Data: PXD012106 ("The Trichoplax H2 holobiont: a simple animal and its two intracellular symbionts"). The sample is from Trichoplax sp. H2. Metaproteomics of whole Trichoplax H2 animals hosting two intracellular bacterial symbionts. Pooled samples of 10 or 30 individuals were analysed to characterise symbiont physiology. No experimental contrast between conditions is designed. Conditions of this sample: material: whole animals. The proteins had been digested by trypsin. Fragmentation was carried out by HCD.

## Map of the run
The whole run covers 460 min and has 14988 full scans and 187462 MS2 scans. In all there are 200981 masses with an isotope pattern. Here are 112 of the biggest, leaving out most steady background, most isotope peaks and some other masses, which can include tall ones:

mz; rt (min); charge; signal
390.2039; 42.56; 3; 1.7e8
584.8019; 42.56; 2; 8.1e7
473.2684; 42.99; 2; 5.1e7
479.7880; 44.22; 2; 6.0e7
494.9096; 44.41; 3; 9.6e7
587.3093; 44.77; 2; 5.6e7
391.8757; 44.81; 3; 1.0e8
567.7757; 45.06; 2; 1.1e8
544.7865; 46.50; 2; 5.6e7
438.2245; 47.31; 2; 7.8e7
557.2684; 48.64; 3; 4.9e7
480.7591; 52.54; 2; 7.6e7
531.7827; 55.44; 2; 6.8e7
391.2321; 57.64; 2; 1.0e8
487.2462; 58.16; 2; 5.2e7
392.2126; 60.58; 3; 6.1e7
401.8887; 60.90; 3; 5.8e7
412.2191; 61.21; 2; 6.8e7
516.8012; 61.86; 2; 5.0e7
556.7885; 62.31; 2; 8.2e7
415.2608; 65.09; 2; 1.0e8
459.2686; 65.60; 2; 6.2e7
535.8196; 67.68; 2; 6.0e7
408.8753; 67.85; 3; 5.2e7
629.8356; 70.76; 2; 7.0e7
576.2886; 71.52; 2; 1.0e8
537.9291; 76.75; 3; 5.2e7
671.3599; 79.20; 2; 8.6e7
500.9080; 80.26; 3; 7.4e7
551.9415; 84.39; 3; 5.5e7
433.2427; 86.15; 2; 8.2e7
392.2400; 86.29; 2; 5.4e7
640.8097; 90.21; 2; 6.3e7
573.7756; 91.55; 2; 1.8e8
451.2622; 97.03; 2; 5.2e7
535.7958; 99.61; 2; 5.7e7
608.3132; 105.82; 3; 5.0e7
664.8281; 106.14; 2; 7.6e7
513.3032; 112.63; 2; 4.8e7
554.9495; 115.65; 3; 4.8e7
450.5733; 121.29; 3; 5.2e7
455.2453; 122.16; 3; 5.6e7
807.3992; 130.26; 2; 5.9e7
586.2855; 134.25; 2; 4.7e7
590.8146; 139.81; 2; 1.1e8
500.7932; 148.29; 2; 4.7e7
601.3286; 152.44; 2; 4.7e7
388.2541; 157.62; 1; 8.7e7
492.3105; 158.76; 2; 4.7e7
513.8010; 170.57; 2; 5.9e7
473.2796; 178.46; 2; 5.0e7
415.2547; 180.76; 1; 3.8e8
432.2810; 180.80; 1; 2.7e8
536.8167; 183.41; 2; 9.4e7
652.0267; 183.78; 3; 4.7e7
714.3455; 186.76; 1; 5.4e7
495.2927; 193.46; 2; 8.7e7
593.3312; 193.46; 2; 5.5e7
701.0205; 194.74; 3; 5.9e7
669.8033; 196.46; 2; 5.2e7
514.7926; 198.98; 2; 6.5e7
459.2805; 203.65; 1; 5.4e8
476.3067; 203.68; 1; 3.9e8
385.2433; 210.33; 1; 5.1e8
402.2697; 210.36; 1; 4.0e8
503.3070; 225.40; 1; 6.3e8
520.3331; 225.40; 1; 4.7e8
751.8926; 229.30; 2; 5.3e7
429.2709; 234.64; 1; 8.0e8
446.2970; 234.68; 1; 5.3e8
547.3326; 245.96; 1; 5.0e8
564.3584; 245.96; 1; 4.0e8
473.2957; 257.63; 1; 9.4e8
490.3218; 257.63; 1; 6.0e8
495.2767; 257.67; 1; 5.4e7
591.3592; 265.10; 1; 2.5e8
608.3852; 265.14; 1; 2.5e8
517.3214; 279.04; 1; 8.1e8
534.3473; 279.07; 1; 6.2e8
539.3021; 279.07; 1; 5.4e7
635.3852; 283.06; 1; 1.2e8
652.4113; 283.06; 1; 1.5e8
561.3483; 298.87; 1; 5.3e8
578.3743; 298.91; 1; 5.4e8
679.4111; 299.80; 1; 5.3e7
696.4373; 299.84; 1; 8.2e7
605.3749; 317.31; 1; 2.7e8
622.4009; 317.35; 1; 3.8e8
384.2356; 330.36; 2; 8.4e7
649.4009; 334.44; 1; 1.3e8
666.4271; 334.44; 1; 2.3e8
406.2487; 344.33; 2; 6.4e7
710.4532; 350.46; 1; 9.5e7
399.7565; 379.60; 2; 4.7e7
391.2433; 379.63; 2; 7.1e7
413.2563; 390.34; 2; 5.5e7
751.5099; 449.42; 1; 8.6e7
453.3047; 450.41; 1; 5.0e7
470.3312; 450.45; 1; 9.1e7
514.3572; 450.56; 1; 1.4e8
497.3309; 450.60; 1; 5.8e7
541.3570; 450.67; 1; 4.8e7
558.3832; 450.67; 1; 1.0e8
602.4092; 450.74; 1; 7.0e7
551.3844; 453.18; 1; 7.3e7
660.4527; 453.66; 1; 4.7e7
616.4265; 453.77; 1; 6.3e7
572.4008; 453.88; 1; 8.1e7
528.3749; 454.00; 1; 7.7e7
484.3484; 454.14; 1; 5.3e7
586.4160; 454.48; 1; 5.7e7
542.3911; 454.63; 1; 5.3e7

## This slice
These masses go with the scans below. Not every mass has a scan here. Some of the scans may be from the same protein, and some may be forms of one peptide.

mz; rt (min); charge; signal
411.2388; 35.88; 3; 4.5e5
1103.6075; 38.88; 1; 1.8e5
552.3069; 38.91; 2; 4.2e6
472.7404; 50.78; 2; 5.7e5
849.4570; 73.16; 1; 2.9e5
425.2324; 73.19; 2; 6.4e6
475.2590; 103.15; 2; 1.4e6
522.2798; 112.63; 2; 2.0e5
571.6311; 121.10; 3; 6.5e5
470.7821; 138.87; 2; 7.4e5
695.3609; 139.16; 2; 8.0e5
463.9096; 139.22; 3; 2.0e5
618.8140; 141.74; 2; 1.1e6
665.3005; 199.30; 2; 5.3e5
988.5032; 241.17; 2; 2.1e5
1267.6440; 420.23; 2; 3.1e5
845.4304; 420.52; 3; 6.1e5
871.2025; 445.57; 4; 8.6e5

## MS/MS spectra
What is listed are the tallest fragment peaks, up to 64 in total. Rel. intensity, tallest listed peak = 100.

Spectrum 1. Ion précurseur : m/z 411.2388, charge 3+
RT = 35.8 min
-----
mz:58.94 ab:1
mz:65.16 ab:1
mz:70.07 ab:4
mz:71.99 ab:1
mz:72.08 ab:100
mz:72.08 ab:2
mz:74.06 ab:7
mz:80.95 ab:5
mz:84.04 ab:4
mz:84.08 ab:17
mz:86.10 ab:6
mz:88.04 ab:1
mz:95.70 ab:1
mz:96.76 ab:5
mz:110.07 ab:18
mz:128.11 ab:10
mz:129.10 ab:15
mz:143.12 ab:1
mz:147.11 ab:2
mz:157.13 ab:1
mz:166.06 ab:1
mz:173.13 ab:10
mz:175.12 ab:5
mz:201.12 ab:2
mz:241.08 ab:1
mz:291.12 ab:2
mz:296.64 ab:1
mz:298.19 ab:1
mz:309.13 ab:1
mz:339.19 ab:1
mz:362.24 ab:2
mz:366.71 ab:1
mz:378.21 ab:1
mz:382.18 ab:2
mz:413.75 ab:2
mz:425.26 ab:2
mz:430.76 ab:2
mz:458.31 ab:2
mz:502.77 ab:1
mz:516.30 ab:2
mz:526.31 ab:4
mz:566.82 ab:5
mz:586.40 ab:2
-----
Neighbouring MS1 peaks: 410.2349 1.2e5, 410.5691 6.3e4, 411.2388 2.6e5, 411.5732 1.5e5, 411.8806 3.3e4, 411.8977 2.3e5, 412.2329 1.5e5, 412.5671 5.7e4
Peak identities:
72.08 imm. V
74.06 y1²⁺
84.08 imm. K-NH3
86.10 imm. L/I
110.07 imm. H
129.10 y1-H2O
147.11 y1
173.13 a2
201.12 b2
309.13 int. GNH
362.24 y6²⁺
430.76 y7²⁺
516.30 y9²⁺
566.82 y10²⁺
586.40 y5
Interpretation: VTGNHHGIIRK
Assignment confidence: almost certain, 99%
Source protein: Small ribosomal subunit protein uS14 (TRIADDRAFT_36841, B3SEA9, Trichoplax adhaerens)

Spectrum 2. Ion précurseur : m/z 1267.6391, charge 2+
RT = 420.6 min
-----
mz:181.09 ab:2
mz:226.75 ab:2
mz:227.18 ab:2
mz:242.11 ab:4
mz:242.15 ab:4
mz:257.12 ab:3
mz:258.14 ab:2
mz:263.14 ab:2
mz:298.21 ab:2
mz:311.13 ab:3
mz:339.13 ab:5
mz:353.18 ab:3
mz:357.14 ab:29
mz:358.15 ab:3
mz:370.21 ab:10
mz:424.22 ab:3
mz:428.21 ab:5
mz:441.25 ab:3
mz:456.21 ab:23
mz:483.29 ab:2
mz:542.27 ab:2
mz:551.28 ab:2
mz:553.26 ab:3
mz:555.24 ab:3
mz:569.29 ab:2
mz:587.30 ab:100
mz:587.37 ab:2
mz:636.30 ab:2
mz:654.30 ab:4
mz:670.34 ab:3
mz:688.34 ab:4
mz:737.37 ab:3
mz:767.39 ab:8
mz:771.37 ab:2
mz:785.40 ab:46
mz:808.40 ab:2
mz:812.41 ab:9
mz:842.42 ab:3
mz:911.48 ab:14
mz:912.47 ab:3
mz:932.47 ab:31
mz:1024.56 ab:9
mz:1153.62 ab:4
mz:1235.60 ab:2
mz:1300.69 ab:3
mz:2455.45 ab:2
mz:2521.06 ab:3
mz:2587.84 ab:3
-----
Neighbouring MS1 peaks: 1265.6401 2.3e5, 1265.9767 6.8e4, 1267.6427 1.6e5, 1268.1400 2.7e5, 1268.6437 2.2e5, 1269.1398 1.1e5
Peak identities:
242.11 int. PGS
242.15 b2
257.12 int. QQ
353.18 b3-NH3
357.14 int. PGSD
370.21 b3
456.21 int. PGSDV
483.29 b4
555.24 int. PTPGSD
569.29 y6-H2O
587.30 y6
670.34 y7-H2O
688.34 y7
767.39 y8-H2O
785.40 y8
812.41 b7
911.48 b8
932.47 y9
1024.56 b9
1153.62 b10
1300.69 b11
Interpretation: IQQLAEEVLEFSSQFPTPGSDVI
Assignment confidence: almost certain, 99%
Source protein: Serine hydroxymethyltransferase (TRIADDRAFT_20682, B3RMG8, Trichoplax adhaerens)

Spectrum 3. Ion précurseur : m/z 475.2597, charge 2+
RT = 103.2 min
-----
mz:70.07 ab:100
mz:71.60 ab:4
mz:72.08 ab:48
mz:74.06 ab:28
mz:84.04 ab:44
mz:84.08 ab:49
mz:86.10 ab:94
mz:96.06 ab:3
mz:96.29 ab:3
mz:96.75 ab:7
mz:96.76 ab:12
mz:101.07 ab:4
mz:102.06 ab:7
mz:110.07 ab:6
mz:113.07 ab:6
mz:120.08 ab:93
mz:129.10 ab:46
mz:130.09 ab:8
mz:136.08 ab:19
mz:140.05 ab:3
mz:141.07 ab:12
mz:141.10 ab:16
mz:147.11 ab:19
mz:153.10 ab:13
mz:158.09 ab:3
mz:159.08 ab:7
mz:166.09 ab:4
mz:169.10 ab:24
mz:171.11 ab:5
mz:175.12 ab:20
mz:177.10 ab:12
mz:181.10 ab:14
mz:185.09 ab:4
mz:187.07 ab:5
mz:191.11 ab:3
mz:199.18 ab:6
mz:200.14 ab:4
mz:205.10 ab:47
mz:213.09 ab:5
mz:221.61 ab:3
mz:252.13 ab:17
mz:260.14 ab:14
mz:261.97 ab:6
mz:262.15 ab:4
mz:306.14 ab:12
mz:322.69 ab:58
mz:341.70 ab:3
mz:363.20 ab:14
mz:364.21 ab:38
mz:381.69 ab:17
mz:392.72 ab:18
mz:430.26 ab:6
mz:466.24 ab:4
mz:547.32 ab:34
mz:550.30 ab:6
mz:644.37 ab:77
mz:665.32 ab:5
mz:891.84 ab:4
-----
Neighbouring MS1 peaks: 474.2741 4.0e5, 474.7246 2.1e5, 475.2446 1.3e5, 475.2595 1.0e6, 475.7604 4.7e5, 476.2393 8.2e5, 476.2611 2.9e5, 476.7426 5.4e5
Peak identities:
70.07 imm. P
74.06 imm. T
86.10 imm. L/I
120.08 imm. F
141.07 int. GT-H2O
141.10 int. PA-CO
158.09 y1-NH3
159.08 int. GT
169.10 int. PA
175.12 y1
177.10 a2
205.10 b2
262.15 y2
306.14 b3
322.69 y6²⁺
363.20 y3
364.21 y7-H2O²⁺
392.72 y8-H2O²⁺
547.32 y5
644.37 y6
Interpretation: FGTPALTSR
Assignment confidence: almost certain, 99%
Source protein: Serine hydroxymethyltransferase (TRIADDRAFT_20682, B3RMG8, Trichoplax adhaerens)

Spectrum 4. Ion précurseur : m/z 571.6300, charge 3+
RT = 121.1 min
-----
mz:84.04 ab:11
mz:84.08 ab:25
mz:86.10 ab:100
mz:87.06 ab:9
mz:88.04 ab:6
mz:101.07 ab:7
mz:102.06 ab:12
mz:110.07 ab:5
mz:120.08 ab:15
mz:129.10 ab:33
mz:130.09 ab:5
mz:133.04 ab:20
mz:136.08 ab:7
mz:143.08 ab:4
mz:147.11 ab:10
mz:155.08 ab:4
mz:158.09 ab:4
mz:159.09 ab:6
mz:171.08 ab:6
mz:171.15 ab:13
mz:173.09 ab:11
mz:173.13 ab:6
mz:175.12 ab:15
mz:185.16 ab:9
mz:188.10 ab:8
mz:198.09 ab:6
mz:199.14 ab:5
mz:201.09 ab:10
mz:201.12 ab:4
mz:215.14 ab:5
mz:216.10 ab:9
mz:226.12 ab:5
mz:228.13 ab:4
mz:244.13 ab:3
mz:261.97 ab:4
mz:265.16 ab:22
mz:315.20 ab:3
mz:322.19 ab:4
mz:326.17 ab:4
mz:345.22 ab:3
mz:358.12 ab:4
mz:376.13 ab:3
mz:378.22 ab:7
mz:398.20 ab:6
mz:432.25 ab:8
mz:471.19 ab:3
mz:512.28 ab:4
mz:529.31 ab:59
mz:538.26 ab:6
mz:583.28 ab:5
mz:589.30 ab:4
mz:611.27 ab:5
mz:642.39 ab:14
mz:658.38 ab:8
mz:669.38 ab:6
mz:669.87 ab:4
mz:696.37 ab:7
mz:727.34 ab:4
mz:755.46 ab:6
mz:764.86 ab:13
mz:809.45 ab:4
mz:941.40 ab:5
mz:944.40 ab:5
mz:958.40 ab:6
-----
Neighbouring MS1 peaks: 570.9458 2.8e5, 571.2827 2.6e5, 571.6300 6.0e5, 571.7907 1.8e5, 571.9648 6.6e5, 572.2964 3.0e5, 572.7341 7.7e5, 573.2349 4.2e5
Peak identities:
84.08 imm. K-NH3
86.10 imm. L/I
87.06 a1
88.04 imm. D
133.04 imm. C(cam)
155.08 int. PG
158.09 y1-NH3
175.12 y1
188.10 a2
198.09 b2-H2O
216.10 b2
244.13 int. DK
265.16 y5²⁺
345.22 y3
358.12 b3-H2O
376.13 b3
398.20 int. PGDK
432.25 y4
512.28 y5-NH3
529.31 y5
583.28 int. PGDKNA
642.39 y6
669.38 y13²⁺
958.40 b9
Interpretation: NTC(cam)PGDKNALIPSGIR
Assignment confidence: almost certain, 99%
Source protein: Serine hydroxymethyltransferase (TRIADDRAFT_20682, B3RMG8, Trichoplax adhaerens)

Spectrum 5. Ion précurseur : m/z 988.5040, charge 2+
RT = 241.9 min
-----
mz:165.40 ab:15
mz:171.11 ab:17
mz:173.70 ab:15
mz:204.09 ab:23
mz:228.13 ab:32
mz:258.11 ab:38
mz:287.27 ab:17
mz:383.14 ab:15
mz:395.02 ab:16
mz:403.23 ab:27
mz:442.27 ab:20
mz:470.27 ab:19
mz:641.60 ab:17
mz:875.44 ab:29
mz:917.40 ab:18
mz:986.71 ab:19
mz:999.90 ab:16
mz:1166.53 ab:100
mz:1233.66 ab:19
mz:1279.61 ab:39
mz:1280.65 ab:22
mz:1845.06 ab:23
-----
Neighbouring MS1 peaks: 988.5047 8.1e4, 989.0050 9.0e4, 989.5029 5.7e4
Peak identities:
228.13 b2
403.23 y4
1166.53 y10
1279.61 y11
Interpretation: INPTTGLIDYDQLEANAK
Assignment confidence: about even, 60%
Source protein: Serine hydroxymethyltransferase (TRIADDRAFT_20682, B3RMG8, Trichoplax adhaerens), if the peptide is right

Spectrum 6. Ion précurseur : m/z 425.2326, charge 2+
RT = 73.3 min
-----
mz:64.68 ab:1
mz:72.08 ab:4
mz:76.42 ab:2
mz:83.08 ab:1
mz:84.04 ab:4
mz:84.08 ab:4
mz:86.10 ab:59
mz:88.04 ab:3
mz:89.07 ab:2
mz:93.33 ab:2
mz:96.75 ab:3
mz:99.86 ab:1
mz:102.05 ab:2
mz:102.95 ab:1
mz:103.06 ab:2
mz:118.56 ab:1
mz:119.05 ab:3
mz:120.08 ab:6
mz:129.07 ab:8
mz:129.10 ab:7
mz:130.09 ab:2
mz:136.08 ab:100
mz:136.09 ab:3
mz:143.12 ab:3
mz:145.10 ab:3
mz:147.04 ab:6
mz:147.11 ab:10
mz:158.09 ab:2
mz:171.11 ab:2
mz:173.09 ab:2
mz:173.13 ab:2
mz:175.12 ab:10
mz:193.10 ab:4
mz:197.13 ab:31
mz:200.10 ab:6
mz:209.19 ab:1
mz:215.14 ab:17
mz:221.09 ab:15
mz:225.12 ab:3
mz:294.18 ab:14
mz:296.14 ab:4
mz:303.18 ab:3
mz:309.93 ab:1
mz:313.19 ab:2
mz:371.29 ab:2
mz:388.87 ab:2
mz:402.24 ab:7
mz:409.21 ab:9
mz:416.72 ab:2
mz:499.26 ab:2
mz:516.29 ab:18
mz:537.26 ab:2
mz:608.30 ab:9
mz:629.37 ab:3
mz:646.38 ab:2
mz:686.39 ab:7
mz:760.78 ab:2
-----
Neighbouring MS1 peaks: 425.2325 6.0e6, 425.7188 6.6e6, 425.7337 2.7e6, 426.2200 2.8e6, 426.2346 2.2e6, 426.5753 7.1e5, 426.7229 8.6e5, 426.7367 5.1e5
Peak identities:
72.08 imm. V
84.04 imm. Q-NH3
86.10 imm. L/I
136.08 imm. Y
143.12 int. GL-CO
158.09 y1-NH3
171.11 int. GL
175.12 y1
193.10 a2
221.09 b2
303.18 y2
402.24 y3
416.72 prec-NH3²⁺
499.26 y4-NH3
516.29 y4
629.37 y5
686.39 y6
Interpretation: YGLNVQR
Assignment confidence: almost certain, 99%
Source protein: Small ribosomal subunit protein uS14 (TRIADDRAFT_36841, B3SEA9, Trichoplax adhaerens)

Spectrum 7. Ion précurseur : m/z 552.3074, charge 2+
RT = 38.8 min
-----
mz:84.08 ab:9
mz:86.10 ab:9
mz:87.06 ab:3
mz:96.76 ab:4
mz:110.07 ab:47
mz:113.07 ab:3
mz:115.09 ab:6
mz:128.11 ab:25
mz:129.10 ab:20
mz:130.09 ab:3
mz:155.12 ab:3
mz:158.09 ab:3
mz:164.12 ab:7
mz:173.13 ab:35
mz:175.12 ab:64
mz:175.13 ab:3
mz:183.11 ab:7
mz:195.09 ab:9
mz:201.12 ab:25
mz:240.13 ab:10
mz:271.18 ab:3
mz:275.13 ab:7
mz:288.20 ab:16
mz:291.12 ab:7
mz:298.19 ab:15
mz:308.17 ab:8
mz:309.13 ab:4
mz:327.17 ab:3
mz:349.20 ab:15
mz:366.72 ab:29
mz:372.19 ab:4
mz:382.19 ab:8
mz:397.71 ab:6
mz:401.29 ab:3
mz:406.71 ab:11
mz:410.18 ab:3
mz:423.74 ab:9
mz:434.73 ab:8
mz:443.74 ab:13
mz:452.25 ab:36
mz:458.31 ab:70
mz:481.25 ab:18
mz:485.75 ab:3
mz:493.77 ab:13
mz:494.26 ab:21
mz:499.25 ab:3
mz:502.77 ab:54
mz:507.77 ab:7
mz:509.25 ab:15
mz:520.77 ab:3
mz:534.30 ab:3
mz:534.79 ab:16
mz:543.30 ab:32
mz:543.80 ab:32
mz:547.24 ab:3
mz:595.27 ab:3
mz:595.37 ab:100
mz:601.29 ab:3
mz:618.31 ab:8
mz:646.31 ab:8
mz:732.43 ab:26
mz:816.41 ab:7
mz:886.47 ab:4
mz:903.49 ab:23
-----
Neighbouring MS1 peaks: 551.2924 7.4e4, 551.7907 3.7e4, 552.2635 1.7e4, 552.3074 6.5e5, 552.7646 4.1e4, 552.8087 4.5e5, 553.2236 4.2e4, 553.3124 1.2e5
Against scan 1, the neutral mass is about 128.09 Da lighter. The peaks in common include scan 1's b2. Shifted by that mass, divided by the ion's charge: scan 1's y5 to 458.31 (y4 here), y6²⁺ to 298.19 (y5²⁺ here), y7²⁺ to 366.72 (y6²⁺ here), y9²⁺ to 452.25 (y8²⁺ here), y10²⁺ to 502.77 (y9²⁺ here).
Peak identities:
86.10 imm. L/I
87.06 imm. N
110.07 imm. H
158.09 y1-NH3
173.13 a2
175.12 y1
183.11 b2-H2O
195.09 int. HG
201.12 b2
240.13 b3-H2O
271.18 y2-NH3
275.13 int. HH
288.20 y2
298.19 y5²⁺
308.17 int. HGI
309.13 int. GNH
366.72 y6²⁺
372.19 b4
401.29 y3
410.18 int. TGNH
423.74 y7²⁺
443.74 y8-NH3²⁺
452.25 y8²⁺
458.31 y4
481.25 a5
493.77 y9-H2O²⁺
494.26 y9-NH3²⁺
502.77 y9²⁺
509.25 b5
543.30 prec-H2O²⁺
543.80 prec-NH3²⁺
595.37 y5
618.31 a6
646.31 b6
732.43 y6
816.41 b8
886.47 y8-NH3
903.49 y8
Interpretation: VTGNHHGIIR
Assignment confidence: almost certain, 99%
Source protein: Small ribosomal subunit protein uS14 (TRIADDRAFT_36841, B3SEA9, Trichoplax adhaerens)

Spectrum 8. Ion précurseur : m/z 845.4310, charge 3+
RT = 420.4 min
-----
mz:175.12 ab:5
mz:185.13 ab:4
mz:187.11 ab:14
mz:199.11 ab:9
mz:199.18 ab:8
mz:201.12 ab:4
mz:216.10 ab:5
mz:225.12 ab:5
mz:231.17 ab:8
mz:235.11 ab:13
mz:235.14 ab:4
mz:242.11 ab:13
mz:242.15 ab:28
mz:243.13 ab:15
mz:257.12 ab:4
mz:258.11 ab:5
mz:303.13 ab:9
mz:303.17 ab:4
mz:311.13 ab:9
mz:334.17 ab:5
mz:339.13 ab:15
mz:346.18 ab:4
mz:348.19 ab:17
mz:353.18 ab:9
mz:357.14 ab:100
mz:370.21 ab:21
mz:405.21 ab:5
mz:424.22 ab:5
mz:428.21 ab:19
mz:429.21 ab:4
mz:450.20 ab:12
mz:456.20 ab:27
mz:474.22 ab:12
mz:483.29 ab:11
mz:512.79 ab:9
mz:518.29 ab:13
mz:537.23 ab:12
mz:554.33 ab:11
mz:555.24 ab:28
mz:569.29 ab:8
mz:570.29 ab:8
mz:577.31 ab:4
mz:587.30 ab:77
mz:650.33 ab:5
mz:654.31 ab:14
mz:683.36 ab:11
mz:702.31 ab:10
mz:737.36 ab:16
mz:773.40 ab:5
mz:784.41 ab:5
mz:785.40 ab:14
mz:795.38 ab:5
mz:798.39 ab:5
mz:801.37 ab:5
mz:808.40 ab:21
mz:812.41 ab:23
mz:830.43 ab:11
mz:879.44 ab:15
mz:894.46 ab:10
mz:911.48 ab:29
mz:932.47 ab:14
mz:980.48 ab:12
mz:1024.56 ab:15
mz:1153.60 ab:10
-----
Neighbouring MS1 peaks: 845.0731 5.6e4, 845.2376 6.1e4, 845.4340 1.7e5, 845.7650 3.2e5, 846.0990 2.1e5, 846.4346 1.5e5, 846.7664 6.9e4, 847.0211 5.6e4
The same neutral mass as scan 2, at another charge and at about the same time. Recurring here: scan 2's b4, b7, b8, b9, b10, y6, y8 and y9.
Peak identities:
225.12 b2-NH3
231.17 y2
242.11 int. PGS
242.15 b2
303.13 int. SSQ
346.18 int. FPT
353.18 b3-NH3
357.14 int. PGSD
370.21 b3
450.20 int. FSSQ
483.29 b4
554.33 b5
555.24 int. PTPGSD
569.29 y6-H2O
587.30 y6
683.36 b6
785.40 y8
795.38 b7-NH3
812.41 b7
894.46 b8-NH3
911.48 b8
932.47 y9
1024.56 b9
1153.60 b10
Interpretation: IQQLAEEVLEFSSQFPTPGSDVI
Assignment confidence: almost certain, 99%
Source protein: Serine hydroxymethyltransferase (TRIADDRAFT_20682, B3RMG8, Trichoplax adhaerens)

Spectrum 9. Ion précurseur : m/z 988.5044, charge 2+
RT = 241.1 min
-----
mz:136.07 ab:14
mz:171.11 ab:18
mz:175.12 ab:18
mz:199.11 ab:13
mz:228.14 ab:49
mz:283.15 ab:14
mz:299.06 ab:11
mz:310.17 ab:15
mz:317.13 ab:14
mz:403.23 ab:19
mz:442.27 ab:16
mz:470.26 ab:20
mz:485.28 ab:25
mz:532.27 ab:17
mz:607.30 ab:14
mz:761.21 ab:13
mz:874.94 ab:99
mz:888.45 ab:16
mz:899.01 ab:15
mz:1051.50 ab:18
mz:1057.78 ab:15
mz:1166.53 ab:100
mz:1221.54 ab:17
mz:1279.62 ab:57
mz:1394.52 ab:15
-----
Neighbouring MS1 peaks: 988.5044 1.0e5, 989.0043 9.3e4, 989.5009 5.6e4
Peak identities:
136.07 imm. Y
171.11 int. GL
199.11 int. PT
228.14 b2
403.23 y4
470.26 int. PTTGL
532.27 y5
874.94 y16²⁺
1051.50 y9
1166.53 y10
1279.62 y11
Interpretation: INPTTGLIDYDQLEANAK
Assignment confidence: highly likely, 90%
Source protein: Serine hydroxymethyltransferase (TRIADDRAFT_20682, B3RMG8, Trichoplax adhaerens)

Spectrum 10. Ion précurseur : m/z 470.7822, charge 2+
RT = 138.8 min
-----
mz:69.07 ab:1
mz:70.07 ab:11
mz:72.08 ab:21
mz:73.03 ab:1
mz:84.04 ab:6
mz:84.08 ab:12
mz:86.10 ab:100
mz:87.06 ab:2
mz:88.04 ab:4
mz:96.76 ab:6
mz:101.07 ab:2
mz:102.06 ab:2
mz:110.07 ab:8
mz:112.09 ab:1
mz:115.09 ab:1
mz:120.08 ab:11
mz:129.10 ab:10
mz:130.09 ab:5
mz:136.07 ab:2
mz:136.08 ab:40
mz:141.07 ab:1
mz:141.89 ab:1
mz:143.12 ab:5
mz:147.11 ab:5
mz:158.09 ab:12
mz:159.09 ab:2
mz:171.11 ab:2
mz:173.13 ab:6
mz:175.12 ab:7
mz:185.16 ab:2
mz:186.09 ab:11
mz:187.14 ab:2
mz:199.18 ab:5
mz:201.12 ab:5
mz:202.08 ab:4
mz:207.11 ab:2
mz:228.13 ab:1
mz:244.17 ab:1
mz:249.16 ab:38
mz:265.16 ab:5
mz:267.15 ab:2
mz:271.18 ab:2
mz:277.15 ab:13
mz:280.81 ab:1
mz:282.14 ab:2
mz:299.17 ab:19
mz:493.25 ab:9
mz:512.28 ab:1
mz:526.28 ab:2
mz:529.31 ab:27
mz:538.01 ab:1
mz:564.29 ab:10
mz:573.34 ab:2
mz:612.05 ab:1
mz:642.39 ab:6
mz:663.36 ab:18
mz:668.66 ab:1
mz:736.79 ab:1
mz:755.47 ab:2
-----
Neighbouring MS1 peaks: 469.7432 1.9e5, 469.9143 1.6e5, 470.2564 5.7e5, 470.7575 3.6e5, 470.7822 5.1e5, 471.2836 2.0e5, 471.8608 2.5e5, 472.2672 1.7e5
Relative to scan 4, the neutral mass is about 772.32 Da lighter. The peaks in common include scan 4's y1, y5, y5²⁺ and y6. Shifted by that mass: scan 4's b9 to 186.09 (b2 here).
Peak identities:
70.07 imm. P
86.10 imm. L/I
87.06 a1
112.09 imm. R-NH3
143.12 int. GI-CO
158.09 a2
171.11 int. GI
175.12 y1
186.09 b2
265.16 y5²⁺
271.18 a3
282.14 b3-NH3
299.17 b3
512.28 y5-NH3
529.31 y5
642.39 y6
755.47 y7
Interpretation: NALIPSGIR
Assignment confidence: almost certain, 99%
Source protein: Serine hydroxymethyltransferase (TRIADDRAFT_20682, B3RMG8, Trichoplax adhaerens)

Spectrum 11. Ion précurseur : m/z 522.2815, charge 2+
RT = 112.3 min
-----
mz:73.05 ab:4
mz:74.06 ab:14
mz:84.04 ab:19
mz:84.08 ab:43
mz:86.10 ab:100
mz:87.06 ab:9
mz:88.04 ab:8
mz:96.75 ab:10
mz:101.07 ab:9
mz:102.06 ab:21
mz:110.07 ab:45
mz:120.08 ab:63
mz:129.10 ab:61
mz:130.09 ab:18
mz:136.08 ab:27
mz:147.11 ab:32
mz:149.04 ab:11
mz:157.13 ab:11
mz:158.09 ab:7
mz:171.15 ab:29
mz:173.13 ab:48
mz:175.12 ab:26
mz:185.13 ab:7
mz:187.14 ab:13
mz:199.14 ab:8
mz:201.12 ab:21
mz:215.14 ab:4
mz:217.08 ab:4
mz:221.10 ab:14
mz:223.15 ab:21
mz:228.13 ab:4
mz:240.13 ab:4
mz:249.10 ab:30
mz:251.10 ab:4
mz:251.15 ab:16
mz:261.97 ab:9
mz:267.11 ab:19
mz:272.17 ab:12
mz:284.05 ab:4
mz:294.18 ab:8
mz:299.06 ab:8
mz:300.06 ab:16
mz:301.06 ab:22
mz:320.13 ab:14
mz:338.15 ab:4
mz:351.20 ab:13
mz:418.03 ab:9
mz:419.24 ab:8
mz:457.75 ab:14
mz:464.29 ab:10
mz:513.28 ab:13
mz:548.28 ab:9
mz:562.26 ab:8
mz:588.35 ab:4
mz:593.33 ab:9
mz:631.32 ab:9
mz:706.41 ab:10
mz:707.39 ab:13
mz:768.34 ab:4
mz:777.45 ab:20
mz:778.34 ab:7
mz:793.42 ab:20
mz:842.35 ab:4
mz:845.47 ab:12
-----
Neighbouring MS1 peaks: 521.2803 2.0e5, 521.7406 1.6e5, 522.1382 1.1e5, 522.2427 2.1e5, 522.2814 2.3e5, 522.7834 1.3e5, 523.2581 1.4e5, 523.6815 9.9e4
Peak identities:
84.04 imm. E-H2O
84.08 imm. K-NH3
86.10 imm. L/I
102.06 a1
110.07 imm. H
120.08 imm. F
129.10 y1-H2O
130.09 y1-NH3
147.11 y1
157.13 int. AL-CO
185.13 int. AL
249.10 b2-H2O
267.11 b2
294.18 y2
320.13 b3-H2O
338.15 b3
351.20 y3
457.75 y8²⁺
464.29 y4
513.28 prec-H2O²⁺
562.26 b5-H2O
593.33 y5
706.41 y6
777.45 y7
Interpretation: EHALEIGFK
Assignment confidence: almost certain, 99%
Source protein: Small ribosomal subunit protein uS14 (TRIADDRAFT_36841, B3SEA9, Trichoplax adhaerens)

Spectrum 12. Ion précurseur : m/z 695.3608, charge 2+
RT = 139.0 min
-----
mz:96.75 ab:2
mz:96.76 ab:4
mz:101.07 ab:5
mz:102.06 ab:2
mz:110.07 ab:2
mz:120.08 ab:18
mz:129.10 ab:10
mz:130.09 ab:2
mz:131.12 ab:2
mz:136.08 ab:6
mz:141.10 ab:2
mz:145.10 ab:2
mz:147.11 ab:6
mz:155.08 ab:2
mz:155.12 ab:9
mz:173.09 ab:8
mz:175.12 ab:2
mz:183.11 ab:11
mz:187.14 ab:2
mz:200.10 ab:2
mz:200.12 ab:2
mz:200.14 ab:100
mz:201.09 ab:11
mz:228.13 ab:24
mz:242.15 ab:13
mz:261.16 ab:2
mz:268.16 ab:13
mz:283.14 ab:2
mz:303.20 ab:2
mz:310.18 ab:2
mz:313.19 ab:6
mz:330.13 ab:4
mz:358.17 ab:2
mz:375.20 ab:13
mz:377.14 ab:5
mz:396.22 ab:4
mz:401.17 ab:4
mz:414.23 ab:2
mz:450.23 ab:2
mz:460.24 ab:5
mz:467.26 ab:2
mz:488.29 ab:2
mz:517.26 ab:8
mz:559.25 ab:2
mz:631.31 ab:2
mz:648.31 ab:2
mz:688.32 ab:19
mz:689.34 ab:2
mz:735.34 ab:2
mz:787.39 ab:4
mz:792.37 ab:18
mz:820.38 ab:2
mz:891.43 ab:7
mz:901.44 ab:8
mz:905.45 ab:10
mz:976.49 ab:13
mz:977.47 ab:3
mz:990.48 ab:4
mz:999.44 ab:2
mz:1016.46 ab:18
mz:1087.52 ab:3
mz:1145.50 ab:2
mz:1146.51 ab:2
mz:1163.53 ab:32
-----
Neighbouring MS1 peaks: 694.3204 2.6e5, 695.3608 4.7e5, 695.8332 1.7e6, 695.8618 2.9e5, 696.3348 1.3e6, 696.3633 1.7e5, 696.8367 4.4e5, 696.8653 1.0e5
Peak identities:
101.07 imm. Q
129.10 y1-H2O
130.09 y1-NH3
145.10 a2
147.11 y1
155.08 b2-H2O
173.09 b2
242.15 int. ALG
261.16 y2
268.16 b3-H2O
313.19 int. LQA
358.17 y3-NH3
375.20 y3
396.22 b4-H2O
414.23 b4
467.26 b5-H2O
488.29 y4
648.31 y5
735.34 y6
792.37 y7
905.45 y8
976.49 y9
1087.52 y10-NH3
Interpretation: ATLQALGSC(cam)LNNK
Assignment confidence: almost certain, 99%
Source protein: Serine hydroxymethyltransferase (TRIADDRAFT_20682, B3RMG8, Trichoplax adhaerens)
Likely co-fragmented peptide: NIFDNVGNGPSEK, charge 2, m/z 695.83; its peaks: b2 228.13, y4 460.24, y5 517.26, y6 631.31, y7 688.32, y8 787.39, y9 901.44, y10 1016.46, y11 1163.53

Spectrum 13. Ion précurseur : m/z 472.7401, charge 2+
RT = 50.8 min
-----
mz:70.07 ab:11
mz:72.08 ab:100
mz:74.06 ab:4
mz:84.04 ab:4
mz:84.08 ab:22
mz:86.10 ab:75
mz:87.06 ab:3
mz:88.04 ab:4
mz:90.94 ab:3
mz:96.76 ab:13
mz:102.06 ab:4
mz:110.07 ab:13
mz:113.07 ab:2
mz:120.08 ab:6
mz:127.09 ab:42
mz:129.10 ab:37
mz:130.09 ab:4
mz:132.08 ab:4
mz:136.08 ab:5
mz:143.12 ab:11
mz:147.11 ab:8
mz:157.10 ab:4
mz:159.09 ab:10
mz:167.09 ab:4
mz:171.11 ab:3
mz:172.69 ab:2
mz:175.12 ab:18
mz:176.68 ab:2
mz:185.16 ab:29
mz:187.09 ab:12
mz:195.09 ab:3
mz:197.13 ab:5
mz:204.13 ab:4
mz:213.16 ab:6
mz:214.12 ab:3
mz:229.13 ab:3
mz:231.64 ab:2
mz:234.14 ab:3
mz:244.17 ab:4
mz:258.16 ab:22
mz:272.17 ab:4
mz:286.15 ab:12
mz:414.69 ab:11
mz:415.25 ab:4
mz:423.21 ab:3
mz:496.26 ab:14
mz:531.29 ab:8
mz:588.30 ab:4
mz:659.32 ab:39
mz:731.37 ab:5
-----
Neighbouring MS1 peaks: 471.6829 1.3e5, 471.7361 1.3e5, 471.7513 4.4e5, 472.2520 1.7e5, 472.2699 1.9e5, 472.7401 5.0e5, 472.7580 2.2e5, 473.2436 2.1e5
Peak identities:
70.07 imm. P
72.08 imm. V
110.07 imm. H
136.08 imm. Y
159.09 imm. W
175.12 y1
258.16 a2
272.17 y2
286.15 b2
414.69 y6-NH3²⁺
423.21 y6²⁺
496.26 y4
659.32 y5
Interpretation: VWYSHPR
Assignment confidence: more likely than not, 75%
Source protein: Small ribosomal subunit protein uS14 (TRIADDRAFT_36841, B3SEA9, Trichoplax adhaerens), if the peptide is right

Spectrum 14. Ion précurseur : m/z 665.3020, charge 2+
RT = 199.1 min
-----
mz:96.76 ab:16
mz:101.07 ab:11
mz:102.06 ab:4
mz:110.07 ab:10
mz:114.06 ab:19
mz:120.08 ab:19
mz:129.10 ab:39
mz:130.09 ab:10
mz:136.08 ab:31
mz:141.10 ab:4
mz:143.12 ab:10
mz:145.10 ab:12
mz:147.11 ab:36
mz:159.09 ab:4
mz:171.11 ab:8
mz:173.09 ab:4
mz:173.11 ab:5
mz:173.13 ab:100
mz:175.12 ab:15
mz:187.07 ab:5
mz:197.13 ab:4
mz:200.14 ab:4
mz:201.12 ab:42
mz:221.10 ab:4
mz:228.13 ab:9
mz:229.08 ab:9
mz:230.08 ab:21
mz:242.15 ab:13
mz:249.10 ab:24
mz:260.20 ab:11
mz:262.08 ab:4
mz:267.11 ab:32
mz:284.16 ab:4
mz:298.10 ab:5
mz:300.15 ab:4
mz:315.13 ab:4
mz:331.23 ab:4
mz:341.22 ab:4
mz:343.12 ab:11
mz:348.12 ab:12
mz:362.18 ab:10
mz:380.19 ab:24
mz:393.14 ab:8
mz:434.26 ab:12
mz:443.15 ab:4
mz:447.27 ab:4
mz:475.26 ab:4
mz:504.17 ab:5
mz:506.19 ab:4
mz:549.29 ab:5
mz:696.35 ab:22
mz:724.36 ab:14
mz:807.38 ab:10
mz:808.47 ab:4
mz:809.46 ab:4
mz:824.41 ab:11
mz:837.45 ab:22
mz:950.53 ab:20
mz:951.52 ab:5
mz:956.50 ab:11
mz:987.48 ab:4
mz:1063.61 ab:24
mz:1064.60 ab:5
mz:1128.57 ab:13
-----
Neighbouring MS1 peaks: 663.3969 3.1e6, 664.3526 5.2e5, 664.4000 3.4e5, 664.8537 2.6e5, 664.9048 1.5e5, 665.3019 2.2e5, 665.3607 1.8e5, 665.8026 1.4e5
Peak identities:
101.07 imm. Q
114.06 b1
120.08 imm. F
129.10 y1-H2O
130.09 y1-NH3
136.08 imm. Y
147.11 y1
229.08 b2
260.20 y2
315.13 a3
343.12 b3
393.14 int. DNY
434.26 y4
506.19 b4
549.29 y5
696.35 y6
807.38 y7-NH3
824.41 y7
987.48 y8
Interpretation: (ac)-ADNYQFDSSLK
Assignment confidence: almost certain, 99%
Source protein: Serine hydroxymethyltransferase (TRIADDRAFT_20682, B3RMG8, Trichoplax adhaerens)

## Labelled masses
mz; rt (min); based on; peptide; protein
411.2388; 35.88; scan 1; VTGNHHGIIRK; Small ribosomal subunit protein uS14 (B3SEA9)
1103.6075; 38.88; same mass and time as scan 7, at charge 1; VTGNHHGIIR; Small ribosomal subunit protein uS14 (B3SEA9)
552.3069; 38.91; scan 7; VTGNHHGIIR; Small ribosomal subunit protein uS14 (B3SEA9)
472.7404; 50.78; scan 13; VWYSHPR (uncertain); Small ribosomal subunit protein uS14 (B3SEA9), if the peptide is right
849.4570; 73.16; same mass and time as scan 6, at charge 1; YGLNVQR; Small ribosomal subunit protein uS14 (B3SEA9)
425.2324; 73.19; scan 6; YGLNVQR; Small ribosomal subunit protein uS14 (B3SEA9)
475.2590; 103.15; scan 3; FGTPALTSR; Serine hydroxymethyltransferase (B3RMG8)
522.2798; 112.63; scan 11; EHALEIGFK; Small ribosomal subunit protein uS14 (B3SEA9)
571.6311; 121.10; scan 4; NTC(cam)PGDKNALIPSGIR; Serine hydroxymethyltransferase (B3RMG8)
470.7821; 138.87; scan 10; NALIPSGIR; Serine hydroxymethyltransferase (B3RMG8)
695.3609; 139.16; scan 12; ATLQALGSC(cam)LNNK; Serine hydroxymethyltransferase (B3RMG8)
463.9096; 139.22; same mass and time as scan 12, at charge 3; ATLQALGSC(cam)LNNK; Serine hydroxymethyltransferase (B3RMG8)
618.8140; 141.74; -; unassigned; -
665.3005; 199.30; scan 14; (ac)-ADNYQFDSSLK; Serine hydroxymethyltransferase (B3RMG8)
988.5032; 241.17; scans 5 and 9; INPTTGLIDYDQLEANAK; Serine hydroxymethyltransferase (B3RMG8)
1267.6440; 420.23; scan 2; IQQLAEEVLEFSSQFPTPGSDVI; Serine hydroxymethyltransferase (B3RMG8)
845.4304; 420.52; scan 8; IQQLAEEVLEFSSQFPTPGSDVI; Serine hydroxymethyltransferase (B3RMG8)
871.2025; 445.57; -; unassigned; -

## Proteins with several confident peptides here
- Scans 1, 6, 7 and 11: 4 peptides of Small ribosomal subunit protein uS14 (TRIADDRAFT_36841, B3SEA9, Trichoplax adhaerens). These scans cover residues 23-40 and 45-53 of its 56 residues. Scan 13 may belong here too.
- Scans 2, 3, 4, 8, 9, 10, 12 and 14: 7 peptides of Serine hydroxymethyltransferase (TRIADDRAFT_20682, B3RMG8, Trichoplax adhaerens). These scans cover residues 2-12, 49-61, 163-180, 375-399 and 448-470 of its 470 residues. Scan 5 may belong here too.